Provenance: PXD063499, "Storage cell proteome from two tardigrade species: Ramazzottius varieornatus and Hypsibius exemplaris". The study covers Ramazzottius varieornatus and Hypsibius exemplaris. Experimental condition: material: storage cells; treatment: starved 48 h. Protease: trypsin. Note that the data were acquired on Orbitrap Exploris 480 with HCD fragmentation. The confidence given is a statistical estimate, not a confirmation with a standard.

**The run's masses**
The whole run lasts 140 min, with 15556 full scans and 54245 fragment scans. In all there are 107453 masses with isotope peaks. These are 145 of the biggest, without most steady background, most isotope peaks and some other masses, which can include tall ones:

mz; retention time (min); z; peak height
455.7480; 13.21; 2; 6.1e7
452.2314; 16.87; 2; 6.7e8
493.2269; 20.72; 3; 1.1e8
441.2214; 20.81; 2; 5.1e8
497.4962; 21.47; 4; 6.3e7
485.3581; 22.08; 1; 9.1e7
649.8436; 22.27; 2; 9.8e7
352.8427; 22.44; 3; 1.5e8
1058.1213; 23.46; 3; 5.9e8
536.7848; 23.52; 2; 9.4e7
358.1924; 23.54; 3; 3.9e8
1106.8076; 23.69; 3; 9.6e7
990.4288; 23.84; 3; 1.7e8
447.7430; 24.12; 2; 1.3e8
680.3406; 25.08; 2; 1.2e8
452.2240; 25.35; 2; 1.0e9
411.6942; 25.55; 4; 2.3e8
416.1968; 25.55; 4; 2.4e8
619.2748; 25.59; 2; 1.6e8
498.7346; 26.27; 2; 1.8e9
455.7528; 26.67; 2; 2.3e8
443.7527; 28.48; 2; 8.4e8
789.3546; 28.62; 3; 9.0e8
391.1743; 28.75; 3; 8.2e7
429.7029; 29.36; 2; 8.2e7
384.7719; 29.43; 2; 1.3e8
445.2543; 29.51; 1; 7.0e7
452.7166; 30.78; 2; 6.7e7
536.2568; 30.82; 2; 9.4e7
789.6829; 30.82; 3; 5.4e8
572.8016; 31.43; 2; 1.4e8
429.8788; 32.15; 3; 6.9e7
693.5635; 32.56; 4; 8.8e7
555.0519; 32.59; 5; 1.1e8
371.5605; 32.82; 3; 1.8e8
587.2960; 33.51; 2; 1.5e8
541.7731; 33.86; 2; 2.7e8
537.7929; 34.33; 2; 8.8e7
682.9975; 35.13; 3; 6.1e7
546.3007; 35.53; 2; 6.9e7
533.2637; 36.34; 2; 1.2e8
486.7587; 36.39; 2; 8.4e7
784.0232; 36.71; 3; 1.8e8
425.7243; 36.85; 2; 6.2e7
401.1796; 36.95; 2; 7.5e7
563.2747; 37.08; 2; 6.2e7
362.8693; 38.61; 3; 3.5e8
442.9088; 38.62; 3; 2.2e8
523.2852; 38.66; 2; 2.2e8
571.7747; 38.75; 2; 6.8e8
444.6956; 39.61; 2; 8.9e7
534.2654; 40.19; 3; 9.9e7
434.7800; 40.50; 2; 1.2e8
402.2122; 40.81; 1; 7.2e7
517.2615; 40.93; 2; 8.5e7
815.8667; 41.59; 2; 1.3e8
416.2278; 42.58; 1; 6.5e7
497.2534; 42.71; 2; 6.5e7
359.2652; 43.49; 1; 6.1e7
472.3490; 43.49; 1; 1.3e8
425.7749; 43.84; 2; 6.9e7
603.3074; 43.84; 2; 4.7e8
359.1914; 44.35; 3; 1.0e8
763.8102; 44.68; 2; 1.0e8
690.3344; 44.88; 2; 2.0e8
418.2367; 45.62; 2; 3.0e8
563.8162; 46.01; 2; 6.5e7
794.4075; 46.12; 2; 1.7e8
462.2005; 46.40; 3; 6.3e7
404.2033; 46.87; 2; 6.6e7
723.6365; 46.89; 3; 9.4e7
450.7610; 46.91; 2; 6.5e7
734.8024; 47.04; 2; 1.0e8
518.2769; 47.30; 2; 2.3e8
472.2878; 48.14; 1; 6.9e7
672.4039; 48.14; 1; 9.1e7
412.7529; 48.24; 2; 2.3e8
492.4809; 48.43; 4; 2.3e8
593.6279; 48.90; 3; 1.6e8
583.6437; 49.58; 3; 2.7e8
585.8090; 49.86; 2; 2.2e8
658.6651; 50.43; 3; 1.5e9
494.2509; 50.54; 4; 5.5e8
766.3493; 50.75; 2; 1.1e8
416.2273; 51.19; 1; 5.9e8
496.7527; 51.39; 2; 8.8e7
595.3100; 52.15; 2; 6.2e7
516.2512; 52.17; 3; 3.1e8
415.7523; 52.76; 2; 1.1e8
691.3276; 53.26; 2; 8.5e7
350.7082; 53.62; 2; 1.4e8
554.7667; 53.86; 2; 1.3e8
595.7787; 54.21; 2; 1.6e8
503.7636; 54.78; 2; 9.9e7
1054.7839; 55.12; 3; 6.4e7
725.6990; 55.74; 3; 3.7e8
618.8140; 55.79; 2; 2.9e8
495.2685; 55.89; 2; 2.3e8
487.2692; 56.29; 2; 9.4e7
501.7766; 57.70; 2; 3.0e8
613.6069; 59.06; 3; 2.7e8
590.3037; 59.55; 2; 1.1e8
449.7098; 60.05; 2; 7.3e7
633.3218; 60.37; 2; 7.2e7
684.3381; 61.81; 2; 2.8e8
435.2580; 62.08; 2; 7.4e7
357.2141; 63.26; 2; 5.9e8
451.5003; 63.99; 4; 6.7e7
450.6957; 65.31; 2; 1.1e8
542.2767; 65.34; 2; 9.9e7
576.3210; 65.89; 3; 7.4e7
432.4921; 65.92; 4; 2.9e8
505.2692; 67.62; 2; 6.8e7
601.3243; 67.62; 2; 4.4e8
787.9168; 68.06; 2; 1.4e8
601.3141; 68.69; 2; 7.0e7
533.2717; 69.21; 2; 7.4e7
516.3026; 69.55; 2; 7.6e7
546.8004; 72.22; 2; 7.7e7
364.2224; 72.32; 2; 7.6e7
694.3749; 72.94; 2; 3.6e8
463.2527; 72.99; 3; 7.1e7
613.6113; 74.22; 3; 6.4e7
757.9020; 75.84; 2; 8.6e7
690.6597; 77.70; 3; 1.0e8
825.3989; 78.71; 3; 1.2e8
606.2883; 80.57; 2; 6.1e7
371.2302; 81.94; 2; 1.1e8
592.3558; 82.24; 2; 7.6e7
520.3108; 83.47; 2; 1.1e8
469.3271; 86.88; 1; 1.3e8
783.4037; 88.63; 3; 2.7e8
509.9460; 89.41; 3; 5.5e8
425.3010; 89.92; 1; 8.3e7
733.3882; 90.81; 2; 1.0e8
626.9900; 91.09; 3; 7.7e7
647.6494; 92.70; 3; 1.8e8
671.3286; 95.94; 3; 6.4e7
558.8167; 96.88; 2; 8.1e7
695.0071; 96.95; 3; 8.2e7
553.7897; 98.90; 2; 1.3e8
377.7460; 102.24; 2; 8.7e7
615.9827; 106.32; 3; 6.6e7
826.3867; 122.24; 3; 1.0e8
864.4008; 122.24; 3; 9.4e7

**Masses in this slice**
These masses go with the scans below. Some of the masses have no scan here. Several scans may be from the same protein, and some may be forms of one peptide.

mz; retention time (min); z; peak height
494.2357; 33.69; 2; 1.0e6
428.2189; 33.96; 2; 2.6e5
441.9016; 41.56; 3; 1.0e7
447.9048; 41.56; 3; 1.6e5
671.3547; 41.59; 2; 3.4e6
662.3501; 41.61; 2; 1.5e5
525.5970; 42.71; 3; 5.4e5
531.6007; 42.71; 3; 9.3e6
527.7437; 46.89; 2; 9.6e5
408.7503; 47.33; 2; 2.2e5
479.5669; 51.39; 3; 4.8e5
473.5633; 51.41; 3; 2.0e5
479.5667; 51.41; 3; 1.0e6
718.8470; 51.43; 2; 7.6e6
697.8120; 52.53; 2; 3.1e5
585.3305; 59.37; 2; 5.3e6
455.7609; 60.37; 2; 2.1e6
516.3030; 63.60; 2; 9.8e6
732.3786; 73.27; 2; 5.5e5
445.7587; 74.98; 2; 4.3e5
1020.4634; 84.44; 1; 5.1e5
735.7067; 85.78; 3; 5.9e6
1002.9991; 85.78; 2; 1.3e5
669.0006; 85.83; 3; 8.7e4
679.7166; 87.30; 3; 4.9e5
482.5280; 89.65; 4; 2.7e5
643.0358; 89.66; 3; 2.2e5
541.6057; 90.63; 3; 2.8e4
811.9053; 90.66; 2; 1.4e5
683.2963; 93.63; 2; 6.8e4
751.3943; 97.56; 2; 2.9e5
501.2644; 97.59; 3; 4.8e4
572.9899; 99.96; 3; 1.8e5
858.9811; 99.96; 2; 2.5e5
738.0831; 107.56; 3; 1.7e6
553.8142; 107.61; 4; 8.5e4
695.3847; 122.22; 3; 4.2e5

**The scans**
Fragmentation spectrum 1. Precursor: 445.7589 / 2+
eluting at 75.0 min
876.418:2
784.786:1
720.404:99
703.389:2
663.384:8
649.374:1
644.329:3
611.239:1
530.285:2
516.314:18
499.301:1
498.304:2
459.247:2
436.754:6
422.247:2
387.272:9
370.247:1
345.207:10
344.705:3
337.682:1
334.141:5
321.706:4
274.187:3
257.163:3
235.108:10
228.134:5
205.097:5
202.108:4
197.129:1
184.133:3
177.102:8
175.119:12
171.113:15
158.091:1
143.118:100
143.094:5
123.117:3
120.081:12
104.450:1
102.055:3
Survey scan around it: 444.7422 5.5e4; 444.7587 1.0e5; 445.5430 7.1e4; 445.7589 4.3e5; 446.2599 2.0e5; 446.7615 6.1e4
Peptide matches:
1. GIGFEIVR | 99%
Protein: carbonyl reductase (NADPH) (RvY_01269-1, A0A1D1UFP8)
Ion assignments: 175.119: y1 | 274.187: y2 | 387.272: y3 | 516.314: y4 | 663.384: y5 | 720.404: y6 | 171.113: b2 | 228.134: b3 | 158.091: y1-NH3 | 257.163: y2-NH3 | 370.247: y3-NH3 | 498.304: y4-H2O | 143.118: a2 | 436.754: precursor-H2O^2 | 177.102: int GF-CO | 205.097: int GF | 334.141: int GFE | 102.055: imm E | 120.081: imm F

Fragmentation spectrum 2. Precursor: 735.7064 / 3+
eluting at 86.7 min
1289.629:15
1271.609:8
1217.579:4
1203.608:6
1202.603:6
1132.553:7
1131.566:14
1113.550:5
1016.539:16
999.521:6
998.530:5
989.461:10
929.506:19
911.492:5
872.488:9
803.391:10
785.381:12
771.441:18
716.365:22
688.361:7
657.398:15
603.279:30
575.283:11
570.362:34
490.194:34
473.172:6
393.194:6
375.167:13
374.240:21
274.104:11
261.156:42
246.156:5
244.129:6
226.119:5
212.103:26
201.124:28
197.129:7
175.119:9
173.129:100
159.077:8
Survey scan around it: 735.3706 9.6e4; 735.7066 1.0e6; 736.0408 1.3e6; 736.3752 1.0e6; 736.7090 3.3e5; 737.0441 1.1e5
Peptide matches:
1. TVPNYDLLSADSGTNSPVINK | 99%
Protein: Tectonic domain-containing protein (RvY_12635-1, A0A1D1VM63)
Ion assignments: 261.156: y2 | 374.240: y3 | 570.362: y5 | 657.398: y6 | 771.441: y7 | 872.488: y8 | 929.506: y9 | 1016.539: y10 | 1131.566: y11 | 1202.603: y12 | 1289.629: y13 | 201.124: b2 | 575.283: b5 | 803.391: b7 | 244.129: y2-NH3 | 911.492: y9-H2O | 998.530: y10-H2O | 999.521: y10-NH3 | 1113.550: y11-H2O | 785.381: b7-H2O | 173.129: a2 | 159.077: int SA | 197.129: int VP | 212.103: int PN | 274.104: int SAD | 375.167: int PNY | 490.194: int PNYD | 603.279: int PNYDL | 716.365: int PNYDLL | 1203.608: y12 13C

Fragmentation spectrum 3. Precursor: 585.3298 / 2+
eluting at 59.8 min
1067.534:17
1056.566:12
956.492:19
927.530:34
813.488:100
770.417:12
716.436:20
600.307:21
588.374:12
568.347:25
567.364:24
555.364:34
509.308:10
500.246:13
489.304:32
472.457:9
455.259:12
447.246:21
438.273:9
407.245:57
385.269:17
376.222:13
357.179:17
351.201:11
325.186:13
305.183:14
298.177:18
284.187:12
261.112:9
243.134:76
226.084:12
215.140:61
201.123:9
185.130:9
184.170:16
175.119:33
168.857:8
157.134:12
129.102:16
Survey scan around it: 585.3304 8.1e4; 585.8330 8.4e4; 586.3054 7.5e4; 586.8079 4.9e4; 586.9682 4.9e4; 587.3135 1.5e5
Peptide matches:
1. LENPGAVLATGK | 99%
Protein: Tectonic domain-containing protein (RvY_12635-1, A0A1D1VM63)
Ion assignments: 305.183: y3 | 376.222: y4 | 489.304: y5 | 588.374: y6 | 716.436: y8 | 813.488: y9 | 407.245: y9^2 | 927.530: y10 | 1056.566: y11 | 243.134: b2 | 357.179: b3 | 129.102: y1-H2O | 455.259: y10-H2O^2 | 215.140: a2 | 157.134: int LA-CO | 185.130: int LA | 325.186: int PGAV | 438.273: int PGAVL | 509.308: int PGAVLA

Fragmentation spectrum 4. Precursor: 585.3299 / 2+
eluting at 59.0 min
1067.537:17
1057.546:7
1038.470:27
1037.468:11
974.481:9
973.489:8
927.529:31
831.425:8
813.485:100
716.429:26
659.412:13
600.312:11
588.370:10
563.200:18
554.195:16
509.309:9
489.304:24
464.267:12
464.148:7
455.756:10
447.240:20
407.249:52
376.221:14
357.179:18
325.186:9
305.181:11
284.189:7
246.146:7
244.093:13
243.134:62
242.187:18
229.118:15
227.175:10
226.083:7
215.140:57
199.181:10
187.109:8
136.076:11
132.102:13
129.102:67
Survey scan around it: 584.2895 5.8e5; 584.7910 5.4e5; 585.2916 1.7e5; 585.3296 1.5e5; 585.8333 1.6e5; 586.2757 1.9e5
The same precursor as scan 3. Recurring here: that scan's y3, y4, y5, y6, y8, y9, y9^2 and y10.
Peptide matches:
1. LENPGAVLATGK | 99%
Protein: Tectonic domain-containing protein (RvY_12635-1, A0A1D1VM63)
Ion assignments: 305.181: y3 | 376.221: y4 | 489.304: y5 | 588.370: y6 | 659.412: y7 | 716.429: y8 | 813.485: y9 | 407.249: y9^2 | 927.529: y10 | 464.267: y10^2 | 243.134: b2 | 357.179: b3 | 129.102: y1-H2O | 187.109: y2-NH3 | 455.756: y10-NH3^2 | 215.140: a2 | 226.083: int EN-H2O | 244.093: int EN | 325.186: int PGAV | 509.309: int PGAVLA

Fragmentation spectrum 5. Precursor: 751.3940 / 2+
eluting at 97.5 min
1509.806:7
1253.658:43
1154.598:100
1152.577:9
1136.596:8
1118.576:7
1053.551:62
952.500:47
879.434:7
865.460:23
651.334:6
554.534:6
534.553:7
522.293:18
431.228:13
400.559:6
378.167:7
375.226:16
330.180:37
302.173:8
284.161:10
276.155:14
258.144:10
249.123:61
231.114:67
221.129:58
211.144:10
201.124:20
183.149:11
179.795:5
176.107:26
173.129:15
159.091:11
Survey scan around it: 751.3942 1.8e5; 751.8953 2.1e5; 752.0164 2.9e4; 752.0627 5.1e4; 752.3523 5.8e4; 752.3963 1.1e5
Peptide matches:
1. FTVTTSLTEFVEK | 99%
Protein: Lysine--tRNA ligase (RvY_07142-1, A0A1D1V1B6)
Ion assignments: 276.155: y2 | 375.226: y3 | 522.293: y4 | 651.334: y5 | 865.460: y7 | 952.500: y8 | 1053.551: y9 | 1154.598: y10 | 1253.658: y11 | 249.123: b2 | 258.144: y2-H2O | 1136.596: y10-H2O | 231.114: b2-H2O | 330.180: b3-H2O | 431.228: b4-H2O | 221.129: a2 | 173.129: int TV-CO | 201.124: int TV | 284.161: int TVT-H2O | 302.173: int TVT | 378.167: int TEF

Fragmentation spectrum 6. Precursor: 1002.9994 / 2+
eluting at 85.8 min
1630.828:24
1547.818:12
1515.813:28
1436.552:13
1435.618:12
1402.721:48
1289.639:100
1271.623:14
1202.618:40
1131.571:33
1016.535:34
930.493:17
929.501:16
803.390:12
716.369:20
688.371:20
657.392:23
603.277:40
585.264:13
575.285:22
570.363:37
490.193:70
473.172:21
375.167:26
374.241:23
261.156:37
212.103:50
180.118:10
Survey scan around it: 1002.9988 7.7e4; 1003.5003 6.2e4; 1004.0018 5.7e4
Against scan 2, the neutral mass is about 200.11 Da lighter. The two peak together, so the shorter may have broken off the longer in the ion source. Shared peaks include scan 2's y3, y5, y6, y9, y10, y11, y12 and y13. Moved by the same mass: scan 2's b5 to 375.167 (b3 here), b7 to 603.277 (b5 here).
Peptide matches:
1. PNYDLLSADSGTNSPVINK | 99%
Protein: Tectonic domain-containing protein (RvY_12635-1, A0A1D1VM63)
Ion assignments: 261.156: y2 | 374.241: y3 | 570.363: y5 | 657.392: y6 | 929.501: y9 | 1016.535: y10 | 1131.571: y11 | 1202.618: y12 | 1289.639: y13 | 1402.721: y14 | 1515.813: y15 | 1630.828: y16 | 212.103: b2 | 375.167: b3 | 490.193: b4 | 603.277: b5 | 716.369: b6 | 803.390: b7 | 1435.618: b14 | 1271.623: y13-H2O | 473.172: b4-NH3 | 585.264: b5-H2O | 575.285: a5 | 688.371: a6

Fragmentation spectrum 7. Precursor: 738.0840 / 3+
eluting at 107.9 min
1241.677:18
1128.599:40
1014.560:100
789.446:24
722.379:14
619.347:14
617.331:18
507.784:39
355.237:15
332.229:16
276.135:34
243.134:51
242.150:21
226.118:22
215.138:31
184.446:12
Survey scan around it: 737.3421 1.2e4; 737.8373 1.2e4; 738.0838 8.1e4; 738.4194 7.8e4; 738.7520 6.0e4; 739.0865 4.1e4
Peptide matches:
1. IEFQVIQLLNPQGITADGKK | 90%
Protein: Tectonic domain-containing protein (RvY_12635-1, A0A1D1VM63)
Ion assignments: 332.229: y3 | 619.347: y6 | 789.446: y8 | 1014.560: y10 | 507.784: y10^2 | 1128.599: y11 | 1241.677: y12 | 243.134: b2 | 617.331: b5 | 215.138: a2 | 226.118: int PQ | 242.150: int IQ | 276.135: int FQ

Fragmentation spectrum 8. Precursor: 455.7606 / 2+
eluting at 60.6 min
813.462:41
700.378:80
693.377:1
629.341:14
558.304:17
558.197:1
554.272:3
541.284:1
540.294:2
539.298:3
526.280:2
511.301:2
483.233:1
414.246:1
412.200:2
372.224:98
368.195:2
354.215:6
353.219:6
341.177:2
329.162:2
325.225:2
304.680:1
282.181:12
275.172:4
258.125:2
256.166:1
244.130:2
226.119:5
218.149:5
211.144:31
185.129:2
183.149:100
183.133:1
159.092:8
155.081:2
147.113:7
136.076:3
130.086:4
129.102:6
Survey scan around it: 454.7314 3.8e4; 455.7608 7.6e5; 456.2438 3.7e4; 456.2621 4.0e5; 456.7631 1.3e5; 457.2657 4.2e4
Peptide matches:
1. PLAAWPGAK | 99%
Protein: Tectonic domain-containing protein (RvY_12635-1, A0A1D1VM63)
Ion assignments: 147.113: y1 | 218.149: y2 | 275.172: y3 | 372.224: y4 | 558.304: y5 | 629.341: y6 | 700.378: y7 | 813.462: y8 | 211.144: b2 | 282.181: b3 | 353.219: b4 | 539.298: b5 | 693.377: b7 | 129.102: y1-H2O | 130.086: y1-NH3 | 354.215: y4-H2O | 183.149: a2 | 325.225: a4 | 511.301: a5 | 155.081: int PG | 185.129: int LA | 226.119: int PGA | 256.166: int LAA | 258.125: int AW | 329.162: int AAW | 412.200: int AWPG | 159.092: imm W

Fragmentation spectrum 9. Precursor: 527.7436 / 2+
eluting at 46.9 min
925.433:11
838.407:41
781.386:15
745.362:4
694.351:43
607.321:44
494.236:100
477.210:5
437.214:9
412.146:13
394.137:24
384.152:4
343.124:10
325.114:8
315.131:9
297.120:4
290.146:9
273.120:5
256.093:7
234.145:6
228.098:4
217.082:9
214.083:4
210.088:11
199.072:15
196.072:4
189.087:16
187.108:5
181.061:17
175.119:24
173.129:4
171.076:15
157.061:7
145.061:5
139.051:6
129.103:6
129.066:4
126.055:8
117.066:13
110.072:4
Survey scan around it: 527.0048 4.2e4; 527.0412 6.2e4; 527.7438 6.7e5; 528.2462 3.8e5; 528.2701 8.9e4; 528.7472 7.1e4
Peptide matches:
1. ESGSSLGFDR | 99%
Protein: Tectonic domain-containing protein (RvY_12635-1, A0A1D1VM63)
Ion assignments: 175.119: y1 | 290.146: y2 | 437.214: y3 | 494.236: y4 | 607.321: y5 | 694.351: y6 | 781.386: y7 | 838.407: y8 | 925.433: y9 | 217.082: b2 | 273.120: y2-NH3 | 477.210: y4-NH3 | 199.072: b2-H2O | 256.093: b3-H2O | 343.124: b4-H2O | 189.087: a2 | 117.066: int SG-CO | 145.061: int SG

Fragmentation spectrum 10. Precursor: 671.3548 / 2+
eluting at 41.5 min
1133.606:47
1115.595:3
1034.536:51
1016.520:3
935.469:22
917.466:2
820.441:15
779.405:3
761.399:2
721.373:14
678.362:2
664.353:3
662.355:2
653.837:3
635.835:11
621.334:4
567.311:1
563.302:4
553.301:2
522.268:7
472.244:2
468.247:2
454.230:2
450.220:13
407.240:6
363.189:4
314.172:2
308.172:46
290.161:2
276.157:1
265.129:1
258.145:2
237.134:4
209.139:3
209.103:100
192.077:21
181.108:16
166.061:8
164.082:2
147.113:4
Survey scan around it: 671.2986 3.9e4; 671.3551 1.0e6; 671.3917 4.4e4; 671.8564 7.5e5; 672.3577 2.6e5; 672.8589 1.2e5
Peptide matches:
1. AHVVDVGTISSEK | 99%
Protein: Tectonic domain-containing protein (RvY_12635-1, A0A1D1VM63)
Ion assignments: 147.113: y1 | 276.157: y2 | 363.189: y3 | 450.220: y4 | 563.302: y5 | 664.353: y6 | 721.373: y7 | 820.441: y8 | 935.469: y9 | 1034.536: y10 | 1133.606: y11 | 567.311: y11^2 | 635.835: y12^2 | 209.103: b2 | 308.172: b3 | 407.240: b4 | 522.268: b5 | 621.334: b6 | 678.362: b7 | 779.405: b8 | 258.145: y2-H2O | 917.466: y9-H2O | 1016.520: y10-H2O | 1115.595: y11-H2O | 290.161: b3-H2O | 761.399: b8-H2O | 181.108: a2 | 662.355: precursor-H2O^2 | 209.139: int HV-CO | 237.134: int HV | 314.172: int VVD

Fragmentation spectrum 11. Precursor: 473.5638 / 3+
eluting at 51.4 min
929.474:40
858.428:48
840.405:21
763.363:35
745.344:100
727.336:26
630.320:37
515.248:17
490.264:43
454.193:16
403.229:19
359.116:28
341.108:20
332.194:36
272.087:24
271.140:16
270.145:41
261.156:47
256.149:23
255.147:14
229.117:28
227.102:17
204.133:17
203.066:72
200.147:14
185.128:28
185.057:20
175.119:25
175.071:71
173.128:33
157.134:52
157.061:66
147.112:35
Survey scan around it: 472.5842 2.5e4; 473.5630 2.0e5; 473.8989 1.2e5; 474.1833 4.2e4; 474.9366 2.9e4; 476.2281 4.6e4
Peptide matches:
1. SDSSLALDS[-18.0106]ASAAGGK | 80%
Protein: Tectonic domain-containing protein (RvY_12635-1, A0A1D1VM63), if the peptide is right
Ion assignments: 147.112: y1 | 204.133: y2 | 261.156: y3 | 332.194: y4 | 403.229: y5 | 490.264: y6 | 630.320: y8 | 745.344: y9 | 858.428: y10 | 929.474: y11 | 203.066: b2 | 727.336: y9-H2O | 840.405: y10-H2O | 185.057: b2-H2O | 272.087: b3-H2O | 359.116: b4-H2O | 175.071: a2 | 157.134: int LA-CO | 185.128: int LA | 229.117: int LD

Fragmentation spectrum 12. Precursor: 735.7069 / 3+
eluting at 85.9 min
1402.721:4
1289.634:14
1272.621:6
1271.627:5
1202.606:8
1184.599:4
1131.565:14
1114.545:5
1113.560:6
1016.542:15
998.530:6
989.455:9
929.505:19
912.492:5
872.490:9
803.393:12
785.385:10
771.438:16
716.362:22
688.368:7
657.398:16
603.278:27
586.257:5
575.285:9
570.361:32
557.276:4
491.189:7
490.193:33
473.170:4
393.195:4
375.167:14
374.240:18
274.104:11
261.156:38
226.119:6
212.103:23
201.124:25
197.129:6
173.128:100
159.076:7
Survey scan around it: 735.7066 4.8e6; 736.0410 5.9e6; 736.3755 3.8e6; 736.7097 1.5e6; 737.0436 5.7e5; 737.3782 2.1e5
The same precursor as scan 2. Recurring here: that scan's y6, y7, y8, y9, y10, y11, y12 and y13.
Peptide matches:
1. TVPNYDLLSADSGTNSPVINK | 99%
Protein: Tectonic domain-containing protein (RvY_12635-1, A0A1D1VM63)
Ion assignments: 261.156: y2 | 374.240: y3 | 570.361: y5 | 657.398: y6 | 771.438: y7 | 872.490: y8 | 929.505: y9 | 1016.542: y10 | 1131.565: y11 | 1202.606: y12 | 1289.634: y13 | 1402.721: y14 | 201.124: b2 | 575.285: b5 | 803.393: b7 | 998.530: y10-H2O | 1113.560: y11-H2O | 1114.545: y11-NH3 | 1184.599: y12-H2O | 1271.627: y13-H2O | 1272.621: y13-NH3 | 557.276: b5-H2O | 785.385: b7-H2O | 173.128: a2 | 159.076: int SA | 197.129: int VP | 212.103: int PN | 274.104: int SAD | 375.167: int PNY | 490.193: int PNYD | 603.278: int PNYDL | 716.362: int PNYDLL

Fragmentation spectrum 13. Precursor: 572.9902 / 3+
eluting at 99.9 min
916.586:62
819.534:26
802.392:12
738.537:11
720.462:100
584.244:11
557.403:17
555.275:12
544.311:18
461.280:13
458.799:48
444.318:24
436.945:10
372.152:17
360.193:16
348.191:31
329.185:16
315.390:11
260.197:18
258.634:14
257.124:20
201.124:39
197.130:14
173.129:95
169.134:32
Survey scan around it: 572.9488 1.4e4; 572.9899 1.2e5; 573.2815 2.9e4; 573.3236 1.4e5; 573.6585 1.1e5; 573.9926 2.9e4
Peptide matches:
1. TVQQGADTPVYLALLK | 99%
Protein: carbonyl reductase (NADPH) (RvY_01269-1, A0A1D1UFP8)
Ion assignments: 260.197: y2 | 444.318: y4 | 557.403: y5 | 720.462: y6 | 819.534: y7 | 916.586: y8 | 458.799: y8^2 | 201.124: b2 | 329.185: b3 | 173.129: a2 | 169.134: int PV-CO | 197.130: int PV | 257.124: int QQ | 348.191: int YLA | 360.193: int PVY | 372.152: int QGAD | 544.311: int PVYLA

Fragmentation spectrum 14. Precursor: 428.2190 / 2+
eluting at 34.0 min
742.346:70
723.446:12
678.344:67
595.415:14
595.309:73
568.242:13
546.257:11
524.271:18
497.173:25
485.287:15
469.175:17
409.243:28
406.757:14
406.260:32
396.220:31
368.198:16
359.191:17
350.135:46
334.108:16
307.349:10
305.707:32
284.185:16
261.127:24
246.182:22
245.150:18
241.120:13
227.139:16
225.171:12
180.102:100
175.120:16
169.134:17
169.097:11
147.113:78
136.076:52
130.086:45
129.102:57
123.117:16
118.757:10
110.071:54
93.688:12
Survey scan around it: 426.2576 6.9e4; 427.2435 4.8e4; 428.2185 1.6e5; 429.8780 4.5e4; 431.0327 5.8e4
Peptide matches:
1. IM[+15.9949]ADYVK | 98%
Protein: carbonyl reductase (NADPH) (RvY_01269-1, A0A1D1UFP8)
Ion assignments: 147.113: y1 | 246.182: y2 | 409.243: y3 | 524.271: y4 | 595.309: y5 | 742.346: y6 | 261.127: b2 | 129.102: y1-H2O | 130.086: y1-NH3 | 678.344: y6-CH4SO | 546.257: b5-CH4SO | 396.220: precursor-CH4SO^2 | 334.108: int M[+15.9949]AD | 350.135: int ADY | 497.173: int M[+15.9949]ADY | 136.076: imm Y

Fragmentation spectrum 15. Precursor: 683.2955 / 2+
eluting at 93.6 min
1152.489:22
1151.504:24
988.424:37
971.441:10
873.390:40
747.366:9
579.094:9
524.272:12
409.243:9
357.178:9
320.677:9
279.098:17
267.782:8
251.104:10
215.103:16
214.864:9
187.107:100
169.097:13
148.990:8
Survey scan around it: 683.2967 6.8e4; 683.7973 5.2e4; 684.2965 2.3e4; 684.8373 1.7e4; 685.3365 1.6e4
Peptide matches:
1. DVYDSFDDYVK | 95%
Protein: Ubiquitin carboxyl-terminal hydrolase (RvY_18853-1, A0A1D1WB82)
Ion assignments: 409.243: y3 | 524.272: y4 | 873.390: y7 | 988.424: y8 | 1151.504: y9 | 215.103: b2 | 187.107: a2 | 251.104: int YD-CO | 279.098: int YD

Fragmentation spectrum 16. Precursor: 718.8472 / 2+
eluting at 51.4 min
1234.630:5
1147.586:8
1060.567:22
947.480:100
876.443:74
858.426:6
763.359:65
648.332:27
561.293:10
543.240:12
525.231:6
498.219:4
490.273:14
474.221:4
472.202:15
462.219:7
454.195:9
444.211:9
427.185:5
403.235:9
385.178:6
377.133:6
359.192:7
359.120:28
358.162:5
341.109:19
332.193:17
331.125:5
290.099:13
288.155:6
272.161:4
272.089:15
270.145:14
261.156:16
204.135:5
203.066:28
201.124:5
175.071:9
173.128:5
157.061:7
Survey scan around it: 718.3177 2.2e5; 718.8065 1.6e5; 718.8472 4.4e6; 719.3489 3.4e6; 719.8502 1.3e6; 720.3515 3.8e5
Peptide matches:
1. SDSSLALDSASAAGGK | 99%
Protein: Tectonic domain-containing protein (RvY_12635-1, A0A1D1VM63)
Ion assignments: 204.135: y2 | 261.156: y3 | 332.193: y4 | 403.235: y5 | 648.332: y8 | 763.359: y9 | 876.443: y10 | 947.480: y11 | 1060.567: y12 | 1147.586: y13 | 1234.630: y14 | 203.066: b2 | 290.099: b3 | 377.133: b4 | 858.426: y10-H2O | 272.089: b3-H2O | 359.120: b4-H2O | 472.202: b5-H2O | 543.240: b6-H2O | 175.071: a2 | 173.128: int SL-CO | 201.124: int SL | 270.145: int SSL-H2O | 272.161: int SLA | 288.155: int SSL | 359.192: int SSLA

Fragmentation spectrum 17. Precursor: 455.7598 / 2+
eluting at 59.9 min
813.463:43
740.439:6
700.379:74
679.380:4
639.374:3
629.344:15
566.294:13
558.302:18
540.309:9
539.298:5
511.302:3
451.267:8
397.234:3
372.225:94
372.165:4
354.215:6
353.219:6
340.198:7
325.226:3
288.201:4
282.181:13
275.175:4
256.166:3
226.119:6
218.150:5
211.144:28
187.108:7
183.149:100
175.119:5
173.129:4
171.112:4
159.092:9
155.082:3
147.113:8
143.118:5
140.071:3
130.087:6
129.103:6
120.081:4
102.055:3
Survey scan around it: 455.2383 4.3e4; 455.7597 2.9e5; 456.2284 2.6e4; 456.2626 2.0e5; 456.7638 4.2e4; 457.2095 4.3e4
Same precursor as scan 8. The peaks in common include scan 8's y1, y2, y3, y4, y5, y6, y7 and y8.
Peptide matches:
1. PLAAWPGAK | 99%
Protein: Tectonic domain-containing protein (RvY_12635-1, A0A1D1VM63)
Ion assignments: 147.113: y1 | 218.150: y2 | 275.175: y3 | 372.225: y4 | 558.302: y5 | 629.344: y6 | 700.379: y7 | 813.463: y8 | 211.144: b2 | 282.181: b3 | 353.219: b4 | 539.298: b5 | 129.103: y1-H2O | 130.087: y1-NH3 | 354.215: y4-H2O | 183.149: a2 | 325.226: a4 | 511.302: a5 | 155.082: int PG | 226.119: int PGA | 256.166: int LAA | 159.092: imm W

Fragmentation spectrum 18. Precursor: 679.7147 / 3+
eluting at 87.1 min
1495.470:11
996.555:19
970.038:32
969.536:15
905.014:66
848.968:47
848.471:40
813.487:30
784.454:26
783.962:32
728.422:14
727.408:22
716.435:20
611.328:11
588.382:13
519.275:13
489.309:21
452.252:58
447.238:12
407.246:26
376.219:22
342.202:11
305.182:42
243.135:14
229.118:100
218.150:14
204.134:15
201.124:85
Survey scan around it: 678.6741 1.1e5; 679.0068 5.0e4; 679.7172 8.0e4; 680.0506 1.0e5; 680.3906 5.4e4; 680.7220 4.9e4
Against scan 4, this peptide measures about 867.48 Da heavier. Shared peaks include that scan's y3, y4, y8, y9 and y9^2.
Peptide matches:
1. VEIEIQRLENPGAVLATGK | 99%
Protein: Tectonic domain-containing protein (RvY_12635-1, A0A1D1VM63)
Ion assignments: 204.134: y2 | 305.182: y3 | 376.219: y4 | 716.435: y8 | 813.487: y9 | 407.246: y9^2 | 727.408: y14^2 | 848.471: y16^2 | 905.014: y17^2 | 969.536: y18^2 | 229.118: b2 | 342.202: b3 | 201.124: a2 | 243.135: int EI | 848.968: y16^2 13C | 970.038: y18^2 13C

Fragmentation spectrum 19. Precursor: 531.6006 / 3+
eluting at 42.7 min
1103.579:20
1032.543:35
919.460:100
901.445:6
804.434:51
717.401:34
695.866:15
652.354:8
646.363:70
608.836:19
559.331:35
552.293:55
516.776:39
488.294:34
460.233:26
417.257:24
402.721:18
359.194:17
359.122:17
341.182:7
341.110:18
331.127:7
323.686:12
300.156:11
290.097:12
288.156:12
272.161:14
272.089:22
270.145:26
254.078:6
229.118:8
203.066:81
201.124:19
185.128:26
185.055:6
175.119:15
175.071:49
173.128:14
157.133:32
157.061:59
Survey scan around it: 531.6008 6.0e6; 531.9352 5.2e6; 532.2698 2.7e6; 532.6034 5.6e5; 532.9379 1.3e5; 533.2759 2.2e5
Compared with scan 16, the neutral mass is about 156.10 Da heavier. The peaks in common include scan 16's b2 and b3. Moved by the same mass: that scan's y3 to 417.257 (y4 here), y4 to 488.294 (y5 here), y5 to 559.331 (y6 here), y8 to 804.434 (y9 here), y9 to 919.460 (y10 here).
Peptide matches:
1. SDSSLALDSASAAGGKR | 99%
Protein: Tectonic domain-containing protein (RvY_12635-1, A0A1D1VM63)
Ion assignments: 175.119: y1 | 417.257: y4 | 488.294: y5 | 559.331: y6 | 646.363: y7 | 323.686: y7^2 | 717.401: y8 | 804.434: y9 | 402.721: y9^2 | 919.460: y10 | 460.233: y10^2 | 1032.543: y11 | 516.776: y11^2 | 1103.579: y12 | 552.293: y12^2 | 608.836: y13^2 | 652.354: y14^2 | 695.866: y15^2 | 203.066: b2 | 290.097: b3 | 901.445: y10-H2O | 185.055: b2-H2O | 272.089: b3-H2O | 359.122: b4-H2O | 175.071: a2 | 157.133: int LA-CO | 173.128: int SL-CO | 185.128: int LA | 201.124: int SL | 229.118: int LD | 270.145: int SSL-H2O | 272.161: int SLA | 288.156: int SSL | 300.156: int ALD | 359.194: int SSLA

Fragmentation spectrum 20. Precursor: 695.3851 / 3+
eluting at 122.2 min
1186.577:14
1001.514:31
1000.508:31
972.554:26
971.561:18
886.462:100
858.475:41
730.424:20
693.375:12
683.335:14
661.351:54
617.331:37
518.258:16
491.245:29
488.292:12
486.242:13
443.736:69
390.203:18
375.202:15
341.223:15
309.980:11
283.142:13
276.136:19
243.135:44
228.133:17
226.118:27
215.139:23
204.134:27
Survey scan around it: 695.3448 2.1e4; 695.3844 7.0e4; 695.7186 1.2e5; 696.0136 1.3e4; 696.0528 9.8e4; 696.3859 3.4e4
Compared with scan 7, the neutral mass is about 128.10 Da lighter. The peaks in common include scan 7's b2 and b5. Moved by the same mass, divided by the ion's charge: that scan's y3 to 204.134 (y2 here), y6 to 491.245 (y5 here), y8 to 661.351 (y7 here), y10 to 886.462 (y9 here), y10^2 to 443.736 (y9^2 here).
Peptide matches:
1. IEFQVIQLLNPQGITADGK | 99%
Protein: Tectonic domain-containing protein (RvY_12635-1, A0A1D1VM63)
Ion assignments: 204.134: y2 | 491.245: y5 | 661.351: y7 | 886.462: y9 | 443.736: y9^2 | 1000.508: y10 | 243.135: b2 | 390.203: b3 | 518.258: b4 | 617.331: b5 | 730.424: b6 | 858.475: b7 | 971.561: b8 | 215.139: a2 | 226.118: int PQ | 228.133: int QV | 276.136: int FQ | 283.142: int PQG | 375.202: int FQV | 1001.514: y10 13C

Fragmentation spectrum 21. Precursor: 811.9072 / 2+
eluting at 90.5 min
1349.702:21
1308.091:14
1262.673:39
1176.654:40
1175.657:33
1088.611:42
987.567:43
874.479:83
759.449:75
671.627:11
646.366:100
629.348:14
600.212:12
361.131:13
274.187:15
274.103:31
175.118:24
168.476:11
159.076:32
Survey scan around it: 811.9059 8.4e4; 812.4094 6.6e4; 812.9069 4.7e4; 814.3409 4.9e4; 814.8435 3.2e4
Peptide matches:
1. SADSSSTLDLPQFVR | 99%
Protein: Tectonic domain-containing protein (RvY_12635-1, A0A1D1VM63)
Ion assignments: 175.118: y1 | 274.187: y2 | 646.366: y5 | 759.449: y6 | 874.479: y7 | 987.567: y8 | 1088.611: y9 | 1262.673: y11 | 1349.702: y12 | 159.076: b2 | 274.103: b3 | 361.131: b4 | 629.348: y5-NH3

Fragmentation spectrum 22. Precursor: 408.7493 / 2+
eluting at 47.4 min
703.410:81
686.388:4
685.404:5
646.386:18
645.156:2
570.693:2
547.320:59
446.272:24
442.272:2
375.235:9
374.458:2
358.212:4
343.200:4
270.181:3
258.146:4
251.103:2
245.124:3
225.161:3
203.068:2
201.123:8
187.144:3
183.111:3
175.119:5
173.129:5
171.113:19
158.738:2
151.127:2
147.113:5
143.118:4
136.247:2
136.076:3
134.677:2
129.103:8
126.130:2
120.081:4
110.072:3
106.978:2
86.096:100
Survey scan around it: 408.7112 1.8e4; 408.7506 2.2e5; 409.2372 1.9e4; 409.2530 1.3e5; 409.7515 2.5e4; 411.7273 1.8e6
Peptide matches:
1. IGVTALSR | 99%
Protein: carbonyl reductase (NADPH) (RvY_01269-1, A0A1D1UFP8)
Ion assignments: 175.119: y1 | 375.235: y3 | 446.272: y4 | 547.320: y5 | 646.386: y6 | 703.410: y7 | 171.113: b2 | 270.181: b3 | 245.124: y2-NH3 | 358.212: y3-NH3 | 685.404: y7-H2O | 686.388: y7-NH3 | 343.200: y7-H2O^2 | 143.118: a2 | 173.129: int VT-CO | 183.111: int VT-H2O | 201.123: int VT | 258.146: int GVT | 86.096: imm L/I

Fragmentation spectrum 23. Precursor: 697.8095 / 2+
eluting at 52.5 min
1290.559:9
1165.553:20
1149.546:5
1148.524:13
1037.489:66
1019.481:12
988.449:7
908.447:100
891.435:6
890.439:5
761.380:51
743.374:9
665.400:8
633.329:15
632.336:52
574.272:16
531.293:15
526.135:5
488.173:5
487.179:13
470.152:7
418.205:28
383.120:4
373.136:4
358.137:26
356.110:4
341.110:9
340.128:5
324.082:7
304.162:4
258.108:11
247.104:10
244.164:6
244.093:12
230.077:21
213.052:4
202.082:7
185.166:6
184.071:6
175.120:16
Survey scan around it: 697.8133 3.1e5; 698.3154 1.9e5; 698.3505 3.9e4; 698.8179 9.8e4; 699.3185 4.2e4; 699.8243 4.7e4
Peptide matches:
1. NDQEFETINER | 90%
Protein: Lysine--tRNA ligase (RvY_07142-1, A0A1D1V1B6)
Ion assignments: 175.120: y1 | 304.162: y2 | 418.205: y3 | 531.293: y4 | 632.336: y5 | 761.380: y6 | 908.447: y7 | 1037.489: y8 | 1165.553: y9 | 230.077: b2 | 358.137: b3 | 487.179: b4 | 743.374: y6-H2O | 890.439: y7-H2O | 1019.481: y8-H2O | 1148.524: y9-NH3 | 574.272: y9-H2O^2 | 213.052: b2-NH3 | 340.128: b3-H2O | 341.110: b3-NH3 | 470.152: b4-NH3 | 202.082: a2 | 244.093: int DQ | 258.108: int QE | 373.136: int DQE

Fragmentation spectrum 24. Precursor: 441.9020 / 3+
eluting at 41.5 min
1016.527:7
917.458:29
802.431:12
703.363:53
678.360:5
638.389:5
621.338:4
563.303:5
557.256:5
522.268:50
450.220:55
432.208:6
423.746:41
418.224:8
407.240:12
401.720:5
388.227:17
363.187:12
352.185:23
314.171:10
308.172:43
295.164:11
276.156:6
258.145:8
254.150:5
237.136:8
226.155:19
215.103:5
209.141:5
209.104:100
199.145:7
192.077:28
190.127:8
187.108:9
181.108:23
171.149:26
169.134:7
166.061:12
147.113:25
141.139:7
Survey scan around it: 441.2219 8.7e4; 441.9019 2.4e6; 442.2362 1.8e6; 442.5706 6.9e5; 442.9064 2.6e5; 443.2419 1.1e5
Relative to scan 10, the neutral mass is about 18.01 Da lighter. The peaks in common include scan 10's b5, b6, b7, y1, y2, y3, y4 and y5. Shifted by that mass: that scan's y7 to 703.363, y8 to 802.431, y9 to 917.458, y10 to 1016.527.
Peptide matches:
1. AHVVDVGT[-18.0106]ISSEK | 90%
Protein: Tectonic domain-containing protein (RvY_12635-1, A0A1D1VM63)
Ion assignments: 147.113: y1 | 276.156: y2 | 363.187: y3 | 450.220: y4 | 563.303: y5 | 703.363: y7 | 352.185: y7^2 | 802.431: y8 | 401.720: y8^2 | 917.458: y9 | 1016.527: y10 | 418.224: y12^3 | 209.104: b2 | 308.172: b3 | 407.240: b4 | 522.268: b5 | 621.338: b6 | 678.360: b7 | 258.145: y2-H2O | 432.208: y4-H2O | 181.108: a2 | 171.149: int VV-CO | 187.108: int VD-CO | 199.145: int VV | 209.141: int HV-CO | 215.103: int VD | 237.136: int HV | 254.150: int GT[-18.0106]I | 314.171: int VVD

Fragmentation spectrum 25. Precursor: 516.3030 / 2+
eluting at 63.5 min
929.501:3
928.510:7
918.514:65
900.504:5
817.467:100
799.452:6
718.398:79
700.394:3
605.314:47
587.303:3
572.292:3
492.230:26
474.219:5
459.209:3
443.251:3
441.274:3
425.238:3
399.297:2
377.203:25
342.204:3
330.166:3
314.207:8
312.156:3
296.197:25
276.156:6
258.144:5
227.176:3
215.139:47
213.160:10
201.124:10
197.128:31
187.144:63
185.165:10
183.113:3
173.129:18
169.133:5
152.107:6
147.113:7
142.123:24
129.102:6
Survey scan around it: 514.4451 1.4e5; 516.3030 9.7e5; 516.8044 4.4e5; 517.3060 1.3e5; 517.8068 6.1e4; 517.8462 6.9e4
Peptide matches:
1. ITVLLDTEK | 99%
Protein: Tectonic domain-containing protein (RvY_12635-1, A0A1D1VM63)
Ion assignments: 147.113: y1 | 276.156: y2 | 377.203: y3 | 492.230: y4 | 605.314: y5 | 718.398: y6 | 817.467: y7 | 918.514: y8 | 215.139: b2 | 314.207: b3 | 129.102: y1-H2O | 258.144: y2-H2O | 474.219: y4-H2O | 587.303: y5-H2O | 700.394: y6-H2O | 799.452: y7-H2O | 900.504: y8-H2O | 197.128: b2-H2O | 296.197: b3-H2O | 187.144: a2 | 173.129: int TV-CO | 183.113: int TV-H2O | 185.165: int VL-CO | 201.124: int TV | 213.160: int VL | 227.176: int LL | 312.156: int LDT-H2O | 330.166: int LDT | 342.204: int LLD | 441.274: int VLLD | 443.251: int LLDT | 459.209: int LDTE

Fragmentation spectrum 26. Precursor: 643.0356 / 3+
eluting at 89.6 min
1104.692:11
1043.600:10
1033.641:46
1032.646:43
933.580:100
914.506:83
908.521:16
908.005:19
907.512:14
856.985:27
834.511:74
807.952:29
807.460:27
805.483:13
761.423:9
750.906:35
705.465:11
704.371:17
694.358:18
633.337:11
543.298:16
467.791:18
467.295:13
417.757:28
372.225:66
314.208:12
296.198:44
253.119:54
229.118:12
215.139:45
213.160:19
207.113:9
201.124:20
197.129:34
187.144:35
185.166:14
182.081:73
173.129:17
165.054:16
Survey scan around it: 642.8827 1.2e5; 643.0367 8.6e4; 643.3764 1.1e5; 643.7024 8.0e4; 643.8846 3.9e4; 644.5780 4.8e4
Peptide matches:
1. ITVLLDTEKPLAAW[+3.9949]PGAK | 90%
Protein: Tectonic domain-containing protein (RvY_12635-1, A0A1D1VM63)
Ion assignments: 372.225: y4 | 633.337: y6 | 704.371: y7 | 914.506: y9 | 694.358: y13^2 | 750.906: y14^2 | 856.985: y16^2 | 907.512: y17^2 | 215.139: b2 | 314.208: b3 | 201.124: y2-NH3 | 197.129: b2-H2O | 296.198: b3-H2O | 187.144: a2 | 185.166: int VL-CO | 213.160: int VL | 229.118: int LD | 908.005: y17^2 13C

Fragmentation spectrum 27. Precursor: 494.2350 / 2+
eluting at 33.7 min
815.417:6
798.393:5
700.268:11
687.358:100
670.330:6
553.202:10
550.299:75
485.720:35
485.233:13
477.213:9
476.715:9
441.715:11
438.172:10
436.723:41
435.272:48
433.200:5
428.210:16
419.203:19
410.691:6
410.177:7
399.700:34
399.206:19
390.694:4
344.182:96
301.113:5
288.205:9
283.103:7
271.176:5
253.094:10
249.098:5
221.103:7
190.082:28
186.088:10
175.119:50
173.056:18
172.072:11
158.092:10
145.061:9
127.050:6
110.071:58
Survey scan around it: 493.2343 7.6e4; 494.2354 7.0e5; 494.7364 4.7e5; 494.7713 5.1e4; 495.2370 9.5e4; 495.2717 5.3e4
Peptide matches:
1. DGQHDFIR | 99%
Protein: Tectonic domain-containing protein (RvY_12635-1, A0A1D1VM63)
Ion assignments: 175.119: y1 | 288.205: y2 | 435.272: y3 | 550.299: y4 | 687.358: y5 | 344.182: y5^2 | 815.417: y6 | 436.723: y7^2 | 173.056: b2 | 301.113: b3 | 438.172: b4 | 553.202: b5 | 700.268: b6 | 158.092: y1-NH3 | 271.176: y2-NH3 | 670.330: y5-NH3 | 798.393: y6-NH3 | 399.206: y6-H2O^2 | 399.700: y6-NH3^2 | 428.210: y7-NH3^2 | 283.103: b3-H2O | 145.061: a2 | 410.177: a4 | 485.233: precursor-H2O^2 | 485.720: precursor-NH3^2 | 186.088: int GQ | 253.094: int HD | 110.071: imm H

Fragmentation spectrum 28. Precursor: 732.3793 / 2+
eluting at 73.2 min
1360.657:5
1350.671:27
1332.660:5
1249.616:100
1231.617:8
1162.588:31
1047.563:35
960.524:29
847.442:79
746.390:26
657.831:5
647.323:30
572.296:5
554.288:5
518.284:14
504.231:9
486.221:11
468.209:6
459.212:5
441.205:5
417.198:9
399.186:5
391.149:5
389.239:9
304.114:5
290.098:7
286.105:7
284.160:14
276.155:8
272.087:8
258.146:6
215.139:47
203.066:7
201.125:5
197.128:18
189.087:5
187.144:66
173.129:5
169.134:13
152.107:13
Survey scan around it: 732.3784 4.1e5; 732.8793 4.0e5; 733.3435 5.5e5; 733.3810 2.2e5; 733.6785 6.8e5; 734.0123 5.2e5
Peptide matches:
1. LTSDSLTVEELEK | 99%
Protein: carbonyl reductase (NADPH) (RvY_01269-1, A0A1D1UFP8)
Ion assignments: 276.155: y2 | 389.239: y3 | 518.284: y4 | 647.323: y5 | 746.390: y6 | 847.442: y7 | 960.524: y8 | 1047.563: y9 | 1162.588: y10 | 1249.616: y11 | 1350.671: y12 | 215.139: b2 | 417.198: b4 | 504.231: b5 | 258.146: y2-H2O | 1231.617: y11-H2O | 1332.660: y12-H2O | 197.128: b2-H2O | 284.160: b3-H2O | 399.186: b4-H2O | 486.221: b5-H2O | 187.144: a2 | 173.129: int SL-CO | 189.087: int TS | 201.125: int SL | 203.066: int SD | 272.087: int SDS-H2O | 286.105: int TSD-H2O | 290.098: int SDS | 304.114: int TSD | 391.149: int TSDS | 459.212: int TVEE

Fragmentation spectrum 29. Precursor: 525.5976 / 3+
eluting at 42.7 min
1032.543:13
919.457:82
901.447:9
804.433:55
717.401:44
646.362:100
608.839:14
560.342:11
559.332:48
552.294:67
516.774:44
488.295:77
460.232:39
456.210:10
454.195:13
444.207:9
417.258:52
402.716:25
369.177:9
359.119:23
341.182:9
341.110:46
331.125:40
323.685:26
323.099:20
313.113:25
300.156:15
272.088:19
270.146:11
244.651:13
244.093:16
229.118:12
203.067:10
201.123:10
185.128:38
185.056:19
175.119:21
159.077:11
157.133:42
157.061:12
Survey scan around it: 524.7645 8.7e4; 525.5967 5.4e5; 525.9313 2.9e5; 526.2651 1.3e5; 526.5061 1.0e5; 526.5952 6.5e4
Peptide matches:
1. SDSS[-18.0106]LALDSASAAGGKR | 30%
2. SDS[-18.0106]SLALDSASAAGGKR | 20%
3. S[-18.0106]DSSLALDSASAAGGKR | 20%
4. SD[-18.0106]SSLALDSASAAGGKR | 20%
The peaks do not settle the modification site.
Protein: Tectonic domain-containing protein (RvY_12635-1, A0A1D1VM63)
Ion assignments, assuming the first: 175.119: y1 | 417.258: y4 | 488.295: y5 | 244.651: y5^2 | 559.332: y6 | 646.362: y7 | 323.685: y7^2 | 717.401: y8 | 804.433: y9 | 402.716: y9^2 | 919.457: y10 | 460.232: y10^2 | 1032.543: y11 | 516.774: y11^2 | 552.294: y12^2 | 608.839: y13^2 | 203.067: b2 | 359.119: b4 | 901.447: y10-H2O | 185.056: b2-H2O | 272.088: b3-H2O | 341.110: b4-H2O | 454.195: b5-H2O | 331.125: a4 | 157.061: int SS[-18.0106] | 157.133: int LA-CO | 159.077: int SA | 185.128: int LA | 201.123: int LD-CO | 229.118: int LD | 270.146: int SS[-18.0106]L | 300.156: int ALD | 341.182: int SS[-18.0106]LA

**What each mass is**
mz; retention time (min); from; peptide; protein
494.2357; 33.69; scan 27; DGQHDFIR; Tectonic domain-containing protein (A0A1D1VM63)
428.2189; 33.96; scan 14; IM[+15.9949]ADYVK; carbonyl reductase (NADPH) (A0A1D1UFP8)
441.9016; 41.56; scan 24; AHVVDVGT[-18.0106]ISSEK; Tectonic domain-containing protein (A0A1D1VM63)
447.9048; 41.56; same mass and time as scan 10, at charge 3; AHVVDVGTISSEK; Tectonic domain-containing protein (A0A1D1VM63)
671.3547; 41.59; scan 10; AHVVDVGTISSEK; Tectonic domain-containing protein (A0A1D1VM63)
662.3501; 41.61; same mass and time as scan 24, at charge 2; AHVVDVGT[-18.0106]ISSEK; Tectonic domain-containing protein (A0A1D1VM63)
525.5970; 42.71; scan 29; SDSS[-18.0106]LALDSASAAGGKR (site uncertain); Tectonic domain-containing protein (A0A1D1VM63)
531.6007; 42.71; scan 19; SDSSLALDSASAAGGKR; Tectonic domain-containing protein (A0A1D1VM63)
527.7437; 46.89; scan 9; ESGSSLGFDR; Tectonic domain-containing protein (A0A1D1VM63)
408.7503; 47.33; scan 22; IGVTALSR; carbonyl reductase (NADPH) (A0A1D1UFP8)
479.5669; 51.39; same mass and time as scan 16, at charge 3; SDSSLALDSASAAGGK; Tectonic domain-containing protein (A0A1D1VM63)
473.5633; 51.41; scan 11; SDSSLALDS[-18.0106]ASAAGGK (uncertain); Tectonic domain-containing protein (A0A1D1VM63), if the peptide is right
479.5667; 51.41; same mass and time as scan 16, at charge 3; SDSSLALDSASAAGGK; Tectonic domain-containing protein (A0A1D1VM63)
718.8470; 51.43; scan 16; SDSSLALDSASAAGGK; Tectonic domain-containing protein (A0A1D1VM63)
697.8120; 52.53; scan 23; NDQEFETINER; Lysine--tRNA ligase (A0A1D1V1B6)
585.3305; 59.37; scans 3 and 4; LENPGAVLATGK; Tectonic domain-containing protein (A0A1D1VM63)
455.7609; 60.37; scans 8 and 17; PLAAWPGAK; Tectonic domain-containing protein (A0A1D1VM63)
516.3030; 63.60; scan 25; ITVLLDTEK; Tectonic domain-containing protein (A0A1D1VM63)
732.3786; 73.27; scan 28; LTSDSLTVEELEK; carbonyl reductase (NADPH) (A0A1D1UFP8)
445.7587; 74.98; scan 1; GIGFEIVR; carbonyl reductase (NADPH) (A0A1D1UFP8)
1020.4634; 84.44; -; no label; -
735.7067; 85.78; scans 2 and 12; TVPNYDLLSADSGTNSPVINK; Tectonic domain-containing protein (A0A1D1VM63)
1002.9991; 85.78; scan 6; PNYDLLSADSGTNSPVINK; Tectonic domain-containing protein (A0A1D1VM63)
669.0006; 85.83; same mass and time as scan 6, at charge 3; PNYDLLSADSGTNSPVINK; Tectonic domain-containing protein (A0A1D1VM63)
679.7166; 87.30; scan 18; VEIEIQRLENPGAVLATGK; Tectonic domain-containing protein (A0A1D1VM63)
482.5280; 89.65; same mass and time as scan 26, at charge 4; ITVLLDTEKPLAAW[+3.9949]PGAK; Tectonic domain-containing protein (A0A1D1VM63)
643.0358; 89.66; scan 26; ITVLLDTEKPLAAW[+3.9949]PGAK; Tectonic domain-containing protein (A0A1D1VM63)
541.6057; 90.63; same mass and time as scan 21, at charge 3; SADSSSTLDLPQFVR; Tectonic domain-containing protein (A0A1D1VM63)
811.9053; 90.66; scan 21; SADSSSTLDLPQFVR; Tectonic domain-containing protein (A0A1D1VM63)
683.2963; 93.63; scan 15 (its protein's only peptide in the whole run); DVYDSFDDYVK; Ubiquitin carboxyl-terminal hydrolase (A0A1D1WB82) (rests on one peptide)
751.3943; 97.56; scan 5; FTVTTSLTEFVEK; Lysine--tRNA ligase (A0A1D1V1B6)
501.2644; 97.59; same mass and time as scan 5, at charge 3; FTVTTSLTEFVEK; Lysine--tRNA ligase (A0A1D1V1B6)
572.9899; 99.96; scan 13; TVQQGADTPVYLALLK; carbonyl reductase (NADPH) (A0A1D1UFP8)
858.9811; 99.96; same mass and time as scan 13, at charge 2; TVQQGADTPVYLALLK; carbonyl reductase (NADPH) (A0A1D1UFP8)
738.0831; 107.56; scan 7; IEFQVIQLLNPQGITADGKK; Tectonic domain-containing protein (A0A1D1VM63)
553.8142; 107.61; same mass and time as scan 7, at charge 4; IEFQVIQLLNPQGITADGKK; Tectonic domain-containing protein (A0A1D1VM63)
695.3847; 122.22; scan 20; IEFQVIQLLNPQGITADGK; Tectonic domain-containing protein (A0A1D1VM63)

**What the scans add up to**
- Scans 1, 13, 14, 22 and 28: 5 peptides of carbonyl reductase (NADPH) (RvY_01269-1, A0A1D1UFP8). These scans cover residues 19-26, 169-188, 210-217 and 254-269 of its 297 residues.
- Scans 2, 3, 4, 6, 7, 8, 9, 10, 12, 16, 17, 18, 19, 20, 21, 24, 25, 26, 27 and 29: 15 peptides of Tectonic domain-containing protein (RvY_12635-1, A0A1D1VM63). These scans cover residues 18-27, 40-73, 213-257, 270-308 and 326-338 of its 415 residues. Scan 11 may belong here too.
- Scans 5 and 23: 2 peptides of Lysine--tRNA ligase (RvY_07142-1, A0A1D1V1B6). These scans cover residues 126-138 and 191-201 of its 634 residues.